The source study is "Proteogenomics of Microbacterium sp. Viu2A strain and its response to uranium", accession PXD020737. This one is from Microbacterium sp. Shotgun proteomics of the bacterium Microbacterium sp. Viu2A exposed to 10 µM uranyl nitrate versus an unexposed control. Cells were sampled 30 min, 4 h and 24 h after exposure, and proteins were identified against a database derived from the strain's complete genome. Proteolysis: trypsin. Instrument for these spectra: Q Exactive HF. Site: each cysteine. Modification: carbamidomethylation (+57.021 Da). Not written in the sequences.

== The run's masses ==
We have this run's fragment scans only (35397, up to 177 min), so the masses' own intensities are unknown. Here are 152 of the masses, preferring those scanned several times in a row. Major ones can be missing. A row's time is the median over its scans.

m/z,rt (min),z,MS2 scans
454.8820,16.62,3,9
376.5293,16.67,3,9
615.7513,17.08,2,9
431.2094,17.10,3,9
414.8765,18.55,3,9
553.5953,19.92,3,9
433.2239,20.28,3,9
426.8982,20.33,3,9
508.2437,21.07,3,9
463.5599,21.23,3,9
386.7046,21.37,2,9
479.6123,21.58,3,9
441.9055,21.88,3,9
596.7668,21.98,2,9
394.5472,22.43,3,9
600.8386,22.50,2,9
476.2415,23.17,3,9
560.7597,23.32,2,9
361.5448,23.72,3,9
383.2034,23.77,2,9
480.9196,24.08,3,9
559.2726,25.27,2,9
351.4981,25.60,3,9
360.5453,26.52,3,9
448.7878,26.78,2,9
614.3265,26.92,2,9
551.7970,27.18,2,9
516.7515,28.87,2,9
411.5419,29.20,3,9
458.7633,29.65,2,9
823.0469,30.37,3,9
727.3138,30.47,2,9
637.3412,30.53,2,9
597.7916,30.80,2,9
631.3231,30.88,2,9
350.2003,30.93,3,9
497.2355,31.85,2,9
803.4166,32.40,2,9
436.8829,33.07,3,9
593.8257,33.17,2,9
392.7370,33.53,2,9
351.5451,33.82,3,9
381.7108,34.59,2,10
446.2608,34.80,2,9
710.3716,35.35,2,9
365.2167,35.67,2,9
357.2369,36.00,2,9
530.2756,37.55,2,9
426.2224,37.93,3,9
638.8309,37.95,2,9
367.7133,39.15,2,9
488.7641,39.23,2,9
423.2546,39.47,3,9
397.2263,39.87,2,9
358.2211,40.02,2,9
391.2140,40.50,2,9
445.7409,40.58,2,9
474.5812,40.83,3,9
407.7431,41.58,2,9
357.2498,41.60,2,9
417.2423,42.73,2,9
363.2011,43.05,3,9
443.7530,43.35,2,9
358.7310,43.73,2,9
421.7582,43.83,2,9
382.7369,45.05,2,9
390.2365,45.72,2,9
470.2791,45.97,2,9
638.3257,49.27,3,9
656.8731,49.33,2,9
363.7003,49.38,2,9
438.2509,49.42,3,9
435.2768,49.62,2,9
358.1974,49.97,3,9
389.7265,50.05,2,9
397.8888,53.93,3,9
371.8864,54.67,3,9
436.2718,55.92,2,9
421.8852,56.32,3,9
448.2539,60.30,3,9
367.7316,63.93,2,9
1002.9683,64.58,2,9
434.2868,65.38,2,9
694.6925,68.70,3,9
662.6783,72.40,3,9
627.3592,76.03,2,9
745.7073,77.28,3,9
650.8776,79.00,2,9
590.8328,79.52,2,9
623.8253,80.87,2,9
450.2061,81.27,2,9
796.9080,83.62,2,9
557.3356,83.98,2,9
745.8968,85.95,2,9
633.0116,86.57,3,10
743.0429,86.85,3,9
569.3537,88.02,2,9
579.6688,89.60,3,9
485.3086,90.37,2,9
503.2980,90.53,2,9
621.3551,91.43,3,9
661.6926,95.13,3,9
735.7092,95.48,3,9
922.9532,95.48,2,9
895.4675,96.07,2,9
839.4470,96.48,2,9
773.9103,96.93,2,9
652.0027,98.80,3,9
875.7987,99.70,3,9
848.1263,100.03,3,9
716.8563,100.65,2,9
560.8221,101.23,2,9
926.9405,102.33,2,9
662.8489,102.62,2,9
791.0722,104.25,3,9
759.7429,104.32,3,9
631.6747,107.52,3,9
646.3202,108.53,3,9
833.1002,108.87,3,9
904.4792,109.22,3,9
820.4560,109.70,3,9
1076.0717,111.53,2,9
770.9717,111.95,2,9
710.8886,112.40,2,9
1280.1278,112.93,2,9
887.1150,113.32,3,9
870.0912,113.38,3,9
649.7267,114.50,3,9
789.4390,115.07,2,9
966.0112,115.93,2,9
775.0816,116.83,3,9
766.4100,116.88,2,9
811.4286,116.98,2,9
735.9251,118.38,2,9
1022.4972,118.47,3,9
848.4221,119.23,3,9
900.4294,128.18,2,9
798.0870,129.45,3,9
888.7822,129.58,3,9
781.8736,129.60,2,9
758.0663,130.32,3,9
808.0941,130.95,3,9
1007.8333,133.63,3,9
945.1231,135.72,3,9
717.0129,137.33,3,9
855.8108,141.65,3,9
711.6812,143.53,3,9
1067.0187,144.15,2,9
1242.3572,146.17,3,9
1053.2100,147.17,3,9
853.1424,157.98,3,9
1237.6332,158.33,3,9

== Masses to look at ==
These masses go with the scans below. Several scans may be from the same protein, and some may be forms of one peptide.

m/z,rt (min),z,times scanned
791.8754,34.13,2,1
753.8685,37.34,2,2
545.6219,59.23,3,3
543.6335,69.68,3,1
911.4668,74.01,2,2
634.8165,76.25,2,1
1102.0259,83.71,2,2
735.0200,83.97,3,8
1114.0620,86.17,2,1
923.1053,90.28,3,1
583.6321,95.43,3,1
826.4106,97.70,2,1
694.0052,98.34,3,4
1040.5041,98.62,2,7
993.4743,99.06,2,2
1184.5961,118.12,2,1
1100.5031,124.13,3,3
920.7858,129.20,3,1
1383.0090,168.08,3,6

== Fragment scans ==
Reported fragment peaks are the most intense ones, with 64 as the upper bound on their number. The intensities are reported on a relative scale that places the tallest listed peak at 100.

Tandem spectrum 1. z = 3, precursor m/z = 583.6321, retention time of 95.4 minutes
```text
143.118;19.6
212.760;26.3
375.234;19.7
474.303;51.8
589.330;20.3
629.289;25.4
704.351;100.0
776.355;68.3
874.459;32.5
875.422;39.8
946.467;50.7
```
Ions assigned:
mz,ion
375.23,y3
474.30,y4
589.33,y5
704.35,y6
874.46,y8
629.29,b5
776.36,b6
875.42,b7
946.47,b8
Possible peptides:
#1 DLREDFVAVDDVSLR (prob. 99%)

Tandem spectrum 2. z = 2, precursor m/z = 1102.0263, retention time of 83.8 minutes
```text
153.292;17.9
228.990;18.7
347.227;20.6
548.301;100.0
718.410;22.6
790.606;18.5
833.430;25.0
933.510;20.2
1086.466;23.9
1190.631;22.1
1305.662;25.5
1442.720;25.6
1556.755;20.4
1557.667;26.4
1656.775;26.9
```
Ions assigned:
mz,ion
347.23,y3
548.30,y5
718.41,y7
833.43,y8
Possible peptides:
#1 IAYNADGGHDAWVDAVSNSIK (prob. 60%)

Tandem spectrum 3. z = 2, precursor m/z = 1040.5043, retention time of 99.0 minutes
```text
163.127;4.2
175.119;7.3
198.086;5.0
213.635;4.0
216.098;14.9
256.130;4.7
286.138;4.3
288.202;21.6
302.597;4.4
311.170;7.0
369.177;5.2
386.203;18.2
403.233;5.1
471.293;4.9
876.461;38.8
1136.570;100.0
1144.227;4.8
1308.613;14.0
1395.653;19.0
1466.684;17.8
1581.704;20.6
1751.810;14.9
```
Ions assigned:
mz,ion
175.12,y1
288.20,y2
403.23,y3
876.46,y7
1136.57,y9
1308.61,y11
1395.65,y12
1466.68,y13
1581.70,y14
1751.81,y16
216.10,b2
386.20,b4
198.09,b2-H2O
311.17,b3-H2O
369.18,b4-NH3
286.14,internal-GID
Possible peptides:
#1 NTLGIDASGDPYPTFQDLR (prob. 99%)

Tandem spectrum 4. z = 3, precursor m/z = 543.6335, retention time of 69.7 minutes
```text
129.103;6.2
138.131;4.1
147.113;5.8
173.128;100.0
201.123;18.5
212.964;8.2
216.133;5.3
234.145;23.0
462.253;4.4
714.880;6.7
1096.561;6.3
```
Ions assigned:
mz,ion
147.11,y1
234.15,y2
462.25,y4
714.88,y13^2+
201.12,b2
129.10,y1-H2O
216.13,y2-H2O
173.13,a2
Possible peptides:
#1 SITGPDIVRLDEVSK (prob. 90%)

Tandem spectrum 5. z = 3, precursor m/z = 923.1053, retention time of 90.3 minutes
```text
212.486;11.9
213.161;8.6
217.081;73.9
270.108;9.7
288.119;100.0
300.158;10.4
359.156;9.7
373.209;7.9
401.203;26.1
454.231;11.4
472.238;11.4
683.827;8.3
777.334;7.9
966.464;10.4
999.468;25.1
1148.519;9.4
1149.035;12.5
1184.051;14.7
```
Ions assigned:
mz,ion
966.46,y8
683.83,y11^2+
1148.52,y20^2+
1184.05,y21^2+
217.08,b2
288.12,b3
401.20,b4
472.24,b5
270.11,b3-H2O
454.23,b5-H2O
373.21,a4
300.16,internal-DAL
Possible peptides:
#1 TDALAADLLTSDVDERDQQFTTGER (prob. 90%)

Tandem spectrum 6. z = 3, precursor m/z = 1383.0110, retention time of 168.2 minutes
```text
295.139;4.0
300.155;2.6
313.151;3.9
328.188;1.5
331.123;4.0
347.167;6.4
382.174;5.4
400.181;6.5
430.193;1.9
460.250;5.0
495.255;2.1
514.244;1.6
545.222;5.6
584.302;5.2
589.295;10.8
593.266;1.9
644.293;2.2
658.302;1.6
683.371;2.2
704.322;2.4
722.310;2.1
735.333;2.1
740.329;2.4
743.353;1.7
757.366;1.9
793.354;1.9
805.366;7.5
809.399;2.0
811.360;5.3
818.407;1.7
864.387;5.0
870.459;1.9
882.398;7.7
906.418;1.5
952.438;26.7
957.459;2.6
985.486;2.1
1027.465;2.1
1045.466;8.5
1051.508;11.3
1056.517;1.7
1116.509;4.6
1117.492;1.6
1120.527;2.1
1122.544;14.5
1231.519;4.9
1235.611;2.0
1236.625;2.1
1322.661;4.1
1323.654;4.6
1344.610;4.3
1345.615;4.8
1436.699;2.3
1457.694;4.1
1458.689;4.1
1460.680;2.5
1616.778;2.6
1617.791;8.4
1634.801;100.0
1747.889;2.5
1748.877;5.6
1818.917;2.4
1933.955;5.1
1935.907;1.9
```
Ions assigned:
mz,ion
347.17,y3
460.25,y4
589.30,y5
704.32,y6
805.37,y7
952.44,y8
1051.51,y9
1122.54,y10
1235.61,y11
1322.66,y12
1436.70,y13
1634.80,y15
1747.89,y16
1818.92,y17
1933.96,y18
382.17,b3
740.33,b6
811.36,b7
882.40,b8
1045.47,b9
1116.51,b10
1231.52,b11
1344.61,b12
1457.69,b13
1616.78,y15-H2O
1617.79,y15-NH3
809.40,y15-NH3^2+
1236.63,y23-NH3^2+
593.27,b5-H2O
722.31,b6-H2O
793.35,b7-H2O
864.39,b8-H2O
1027.47,b9-H2O
295.14,internal-PTN-H2O
300.16,internal-ADL
313.15,internal-PTN
328.19,internal-DVI
331.12,internal-SNE
400.18,internal-QEAA
430.19,internal-ATQE
584.30,internal-PTNSLA
1323.65,y12 isotope
1345.62,b12 isotope
1458.69,b13 isotope
Possible peptides:
#1 FYATQEAAYADLLSNEVDVIDAIPTNSLAVFTDELGDR (prob. 99%)

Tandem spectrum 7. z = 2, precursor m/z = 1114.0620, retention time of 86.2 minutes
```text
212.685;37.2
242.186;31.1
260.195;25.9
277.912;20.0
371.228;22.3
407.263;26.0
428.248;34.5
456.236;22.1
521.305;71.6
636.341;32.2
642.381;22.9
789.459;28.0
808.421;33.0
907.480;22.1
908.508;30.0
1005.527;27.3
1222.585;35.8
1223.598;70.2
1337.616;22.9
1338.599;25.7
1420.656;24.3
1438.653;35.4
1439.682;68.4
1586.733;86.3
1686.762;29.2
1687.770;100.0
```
Ions assigned:
mz,ion
260.20,y2
407.26,y3
521.31,y4
636.34,y5
808.42,y7
907.48,y8
1222.59,y11
1337.62,y12
1438.65,y13
1686.76,y15
242.19,b2
371.23,b3
428.25,b4
642.38,b6
789.46,b7
1005.53,b9
1420.66,y13-H2O
Possible peptides:
#1 IKEGLTFTDGEEVTADNFIK (prob. 99%)

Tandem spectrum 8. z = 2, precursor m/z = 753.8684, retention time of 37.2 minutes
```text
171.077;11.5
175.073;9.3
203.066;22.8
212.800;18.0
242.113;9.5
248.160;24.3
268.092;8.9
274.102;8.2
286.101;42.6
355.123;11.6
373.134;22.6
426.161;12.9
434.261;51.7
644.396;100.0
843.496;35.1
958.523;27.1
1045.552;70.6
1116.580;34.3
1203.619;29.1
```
Ions assigned:
mz,ion
248.16,y2
434.26,y4
644.40,y6
843.50,y8
958.52,y9
1045.55,y10
1116.58,y11
1203.62,y12
203.07,b2
286.10,b3-H2O
373.13,b4-H2O
175.07,a2
274.10,internal-ASD
Possible peptides:
#1 DSTSASDAQPISVTK (prob. 99%)

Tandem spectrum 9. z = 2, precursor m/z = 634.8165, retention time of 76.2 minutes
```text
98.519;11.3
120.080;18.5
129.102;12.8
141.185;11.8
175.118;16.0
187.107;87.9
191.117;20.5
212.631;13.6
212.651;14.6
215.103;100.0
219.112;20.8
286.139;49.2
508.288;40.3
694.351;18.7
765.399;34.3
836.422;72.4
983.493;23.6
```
Ions assigned:
mz,ion
175.12,y1
508.29,y4
694.35,y6
765.40,y7
836.42,y8
983.49,y9
215.10,b2
286.14,b3
187.11,a2
191.12,internal-AF-CO
219.11,internal-AF
120.08,F immonium
Possible peptides:
#1 DVAFAAADVYAR (prob. 99%)

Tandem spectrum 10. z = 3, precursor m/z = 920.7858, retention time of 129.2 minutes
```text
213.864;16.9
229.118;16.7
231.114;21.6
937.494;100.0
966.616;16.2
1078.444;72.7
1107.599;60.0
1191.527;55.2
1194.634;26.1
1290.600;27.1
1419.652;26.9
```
Ions assigned:
mz,ion
937.49,y9
1107.60,y11
1194.63,y12
1078.44,b9
1191.53,b10
1290.60,b11
1419.65,b12
229.12,internal-DI
Possible peptides:
#1 AETDRQFDDIVEFSGIGSFIDTAVK (prob. 90%)

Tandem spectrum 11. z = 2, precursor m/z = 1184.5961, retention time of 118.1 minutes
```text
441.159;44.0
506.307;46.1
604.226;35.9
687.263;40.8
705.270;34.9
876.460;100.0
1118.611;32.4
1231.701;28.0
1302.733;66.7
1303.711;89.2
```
Ions assigned:
mz,ion
506.31,y4
876.46,y8
1118.61,y10
1231.70,y11
1302.73,y12
441.16,b4
604.23,b5
705.27,b6
687.26,b6-H2O
Possible peptides:
#1 (-17.03)-QVDDYTFTIALNKPASDFALR (prob. 90%)

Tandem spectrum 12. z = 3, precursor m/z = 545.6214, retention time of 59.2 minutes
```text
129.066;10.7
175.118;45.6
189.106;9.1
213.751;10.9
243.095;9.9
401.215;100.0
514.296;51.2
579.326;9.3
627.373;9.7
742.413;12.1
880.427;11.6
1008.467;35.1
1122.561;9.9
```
Ions assigned:
mz,ion
175.12,y1
401.22,y3
514.30,y4
627.37,y5
742.41,y6
129.07,b2
1008.47,b10
579.33,internal-PRPVE
Possible peptides:
#1 GAPRPVEADDLLPER (prob. 90%)

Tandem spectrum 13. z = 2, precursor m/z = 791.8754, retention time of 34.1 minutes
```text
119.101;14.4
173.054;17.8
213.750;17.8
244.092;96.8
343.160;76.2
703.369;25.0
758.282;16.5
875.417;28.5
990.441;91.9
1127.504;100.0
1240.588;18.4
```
Ions assigned:
mz,ion
703.37,y6
875.42,y8
990.44,y9
1127.50,y10
1240.59,y11
173.05,b2
244.09,b3
343.16,b4
Possible peptides:
#1 DGAVIHDGDTNEAIR (prob. 99%)

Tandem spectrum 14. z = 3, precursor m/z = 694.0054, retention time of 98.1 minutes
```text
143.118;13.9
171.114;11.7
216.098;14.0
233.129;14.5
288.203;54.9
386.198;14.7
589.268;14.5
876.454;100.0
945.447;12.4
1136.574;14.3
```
The same neutral mass as scan 3, at another charge. Shared peaks include scan 3's b2, y2, y7 and y9.
Ions assigned:
mz,ion
288.20,y2
876.45,y7
1136.57,y9
216.10,b2
143.12,internal-LG-CO
171.11,internal-LG
Possible peptides:
#1 NTLGIDASGDPYPTFQDLR (prob. 90%)

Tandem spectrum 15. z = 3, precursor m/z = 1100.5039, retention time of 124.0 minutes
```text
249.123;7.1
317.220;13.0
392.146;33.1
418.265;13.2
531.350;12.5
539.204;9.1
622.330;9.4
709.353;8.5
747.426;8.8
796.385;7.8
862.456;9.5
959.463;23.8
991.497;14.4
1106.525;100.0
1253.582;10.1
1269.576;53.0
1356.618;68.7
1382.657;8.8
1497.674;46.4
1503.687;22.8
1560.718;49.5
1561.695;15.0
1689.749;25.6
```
Ions assigned:
mz,ion
317.22,y3
418.27,y4
531.35,y5
747.43,y7
862.46,y8
991.50,y9
1269.58,y11
1356.62,y12
1503.69,y13
1560.72,y14
1689.75,y15
622.33,b6
709.35,b7
796.39,b8
959.46,b9
1106.53,b10
1253.58,b11
1382.66,b12
1497.67,b13
392.15,internal-FED
Possible peptides:
#1 LSNGHLSSYFFEDIEGFSYDEDSELTGLK (prob. 99%)

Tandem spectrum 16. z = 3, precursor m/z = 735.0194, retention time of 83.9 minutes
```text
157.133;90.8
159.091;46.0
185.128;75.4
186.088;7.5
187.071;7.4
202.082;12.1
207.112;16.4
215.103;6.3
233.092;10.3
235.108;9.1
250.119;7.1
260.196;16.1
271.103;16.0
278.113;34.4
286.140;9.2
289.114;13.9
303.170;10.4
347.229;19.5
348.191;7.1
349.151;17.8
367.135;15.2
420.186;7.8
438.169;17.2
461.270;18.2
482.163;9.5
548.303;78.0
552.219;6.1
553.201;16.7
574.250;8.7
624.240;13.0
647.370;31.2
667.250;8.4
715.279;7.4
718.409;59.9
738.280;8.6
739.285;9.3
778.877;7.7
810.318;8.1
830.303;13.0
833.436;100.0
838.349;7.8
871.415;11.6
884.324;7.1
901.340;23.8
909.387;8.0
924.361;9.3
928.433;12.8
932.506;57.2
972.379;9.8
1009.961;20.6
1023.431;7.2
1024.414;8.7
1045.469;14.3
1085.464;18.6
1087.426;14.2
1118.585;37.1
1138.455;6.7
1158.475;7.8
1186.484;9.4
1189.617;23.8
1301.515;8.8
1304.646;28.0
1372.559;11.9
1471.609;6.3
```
Ions assigned:
mz,ion
260.20,y2
347.23,y3
461.27,y4
548.30,y5
647.37,y6
718.41,y7
833.44,y8
932.51,y9
1118.59,y10
1189.62,y11
1304.65,y12
871.42,y17^2+
928.43,y18^2+
1009.96,y19^2+
185.13,b2
348.19,b3
1085.46,b11
157.13,a2
186.09,internal-NA
187.07,internal-AD
202.08,internal-SN
207.11,internal-AY-CO
215.10,internal-VD
235.11,internal-AY
250.12,internal-YN-CO
271.10,internal-SNS-H2O
278.11,internal-YN
286.14,internal-VDA
289.11,internal-SNS
349.15,internal-AYN
367.14,internal-DGGH
420.19,internal-AYNA
159.09,W immonium
Possible peptides:
#1 IAYNADGGHDAWVDAVSNSIK (prob. 99%)

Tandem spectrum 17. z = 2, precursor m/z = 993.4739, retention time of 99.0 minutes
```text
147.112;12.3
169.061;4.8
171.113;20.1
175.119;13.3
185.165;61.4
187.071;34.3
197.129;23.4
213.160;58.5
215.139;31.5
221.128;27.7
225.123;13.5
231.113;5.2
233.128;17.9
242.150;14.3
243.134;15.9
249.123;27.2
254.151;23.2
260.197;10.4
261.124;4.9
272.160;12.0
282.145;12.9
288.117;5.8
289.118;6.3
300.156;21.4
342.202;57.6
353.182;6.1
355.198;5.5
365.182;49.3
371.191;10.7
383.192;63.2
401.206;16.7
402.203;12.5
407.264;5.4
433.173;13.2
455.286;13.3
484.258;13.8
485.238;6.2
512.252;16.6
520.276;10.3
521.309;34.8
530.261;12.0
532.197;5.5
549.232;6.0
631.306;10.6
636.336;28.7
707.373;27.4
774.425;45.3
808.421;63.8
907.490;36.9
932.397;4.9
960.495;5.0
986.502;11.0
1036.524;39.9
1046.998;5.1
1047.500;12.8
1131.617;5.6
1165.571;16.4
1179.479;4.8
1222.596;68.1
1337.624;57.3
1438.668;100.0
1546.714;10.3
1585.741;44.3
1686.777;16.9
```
Compared with scan 7, this peptide measures about 241.18 Da lighter. Shared peaks include scan 7's y4, y5, y7, y8, y11, y12, y13 and y15. Moved by the same mass: scan 7's b4 to 187.07 (b2 here), b6 to 401.21 (b4 here).
Ions assigned:
mz,ion
147.11,y1
260.20,y2
407.26,y3
521.31,y4
636.34,y5
707.37,y6
808.42,y7
907.49,y8
1036.52,y9
1165.57,y10
1222.60,y11
1337.62,y12
1438.67,y13
1585.74,y14
1686.78,y15
187.07,b2
300.16,b3
401.21,b4
169.06,b2-H2O
282.15,b3-H2O
383.19,b4-H2O
530.26,b5-H2O
631.31,b6-H2O
932.40,b9-H2O
272.16,a3
171.11,internal-GL
197.13,internal-LT-H2O
215.14,internal-LT
221.13,internal-TF-CO
231.11,internal-TF-H2O
249.12,internal-TF
288.12,internal-TAD
Possible peptides:
#1 EGLTFTDGEEVTADNFIK (prob. 99%)

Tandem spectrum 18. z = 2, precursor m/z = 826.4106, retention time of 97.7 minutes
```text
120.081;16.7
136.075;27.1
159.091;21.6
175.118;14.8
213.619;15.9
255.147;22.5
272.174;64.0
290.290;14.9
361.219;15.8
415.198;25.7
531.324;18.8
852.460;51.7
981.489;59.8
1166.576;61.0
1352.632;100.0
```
Ions assigned:
mz,ion
175.12,y1
361.22,y3
531.32,y5
852.46,y8
981.49,y9
1166.58,y11
1352.63,y13
415.20,b3
272.17,a2
120.08,F immonium
159.09,W immonium
Possible peptides:
#1 WLDANAESFSGLVSR (prob. 99%)

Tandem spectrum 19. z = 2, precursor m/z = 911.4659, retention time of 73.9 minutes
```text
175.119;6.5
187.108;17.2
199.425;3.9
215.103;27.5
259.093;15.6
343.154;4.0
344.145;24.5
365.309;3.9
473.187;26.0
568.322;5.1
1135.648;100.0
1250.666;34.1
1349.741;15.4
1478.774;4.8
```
Ions assigned:
mz,ion
175.12,y1
1135.65,y10
568.32,y10^2+
1250.67,y11
1349.74,y12
1478.77,y13
215.10,b2
344.15,b3
473.19,b4
187.11,a2
259.09,internal-EE
Possible peptides:
#1 DVEEVDPSSTLALYKR (prob. 90%)

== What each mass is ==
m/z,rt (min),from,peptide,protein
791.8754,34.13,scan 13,DGAVIHDGDTNEAIR,ABC transporter ATP-binding protein (A0AAJ5SHY4)
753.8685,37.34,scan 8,DSTSASDAQPISVTK,ABC transporter ATP-binding protein (A0AAJ5SHY4)
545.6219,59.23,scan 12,GAPRPVEADDLLPER,Helix-turn-helix domain-containing protein (A0AAJ6ARS0)
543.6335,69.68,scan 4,SITGPDIVRLDEVSK,ABC transporter ATP-binding protein (A0AAJ5SHY4)
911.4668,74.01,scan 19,DVEEVDPSSTLALYKR,Glycoside hydrolase family 13 protein (A0AAD3ZY46)
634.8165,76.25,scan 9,DVAFAAADVYAR,Helix-turn-helix domain-containing protein (A0AAJ6ARS0)
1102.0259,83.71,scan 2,IAYNADGGHDAWVDAVSNSIK (uncertain),"ABC transporter substrate-binding protein (A0AAD3ZZA7), if the peptide is right"
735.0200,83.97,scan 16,IAYNADGGHDAWVDAVSNSIK,ABC transporter substrate-binding protein (A0AAD3ZZA7)
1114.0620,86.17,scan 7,IKEGLTFTDGEEVTADNFIK,ABC transporter substrate-binding protein (A0AAD3ZZA7)
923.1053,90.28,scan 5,TDALAADLLTSDVDERDQQFTTGER,aceA
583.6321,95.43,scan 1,DLREDFVAVDDVSLR,ABC transporter ATP-binding protein (A0AAJ5SHY4)
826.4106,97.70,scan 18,WLDANAESFSGLVSR,DUF445 domain-containing protein (A0AAJ5SLR3)
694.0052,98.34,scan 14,NTLGIDASGDPYPTFQDLR,ABC transporter substrate-binding protein (A0AAD3ZZA7)
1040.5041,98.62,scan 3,NTLGIDASGDPYPTFQDLR,ABC transporter substrate-binding protein (A0AAD3ZZA7)
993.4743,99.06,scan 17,EGLTFTDGEEVTADNFIK,ABC transporter substrate-binding protein (A0AAD3ZZA7)
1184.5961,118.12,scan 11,(-17.03)-QVDDYTFTIALNKPASDFALR,ABC transporter substrate-binding protein (A0AAD3ZZA7)
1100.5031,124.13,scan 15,LSNGHLSSYFFEDIEGFSYDEDSELTGLK,ABC transporter substrate-binding protein (A0AAD3ZZA7)
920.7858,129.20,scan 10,AETDRQFDDIVEFSGIGSFIDTAVK,ABC transporter ATP-binding protein (A0AAJ5SHY4)
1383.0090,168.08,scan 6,FYATQEAAYADLLSNEVDVIDAIPTNSLAVFTDELGDR,ABC transporter substrate-binding protein (A0AAD3ZZA7)

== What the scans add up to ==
- Scans 1, 4, 8, 10 and 13: 5 peptides of ABC transporter ATP-binding protein (PWF71_10755, A0AAJ5SHY4, Microbacterium maritypicum). These scans cover residues 2-16, 39-53, 126-150, 226-240 and 252-266 of its 403 residues.
- Scans 3, 6, 7, 11, 14, 15, 16 and 17: 7 peptides of ABC transporter substrate-binding protein (F6W70_05415, A0AAD3ZZA7, Microbacterium maritypicum). These scans cover residues 113-132, 140-189, 256-293 and 394-433 of its 550 residues. Scan 2 may belong here too.
- Scans 9 and 12: 2 peptides of Helix-turn-helix domain-containing protein (PWF71_07525, A0AAJ6ARS0, Microbacterium maritypicum). These scans cover residues 120-131 and 279-293 of its 398 residues.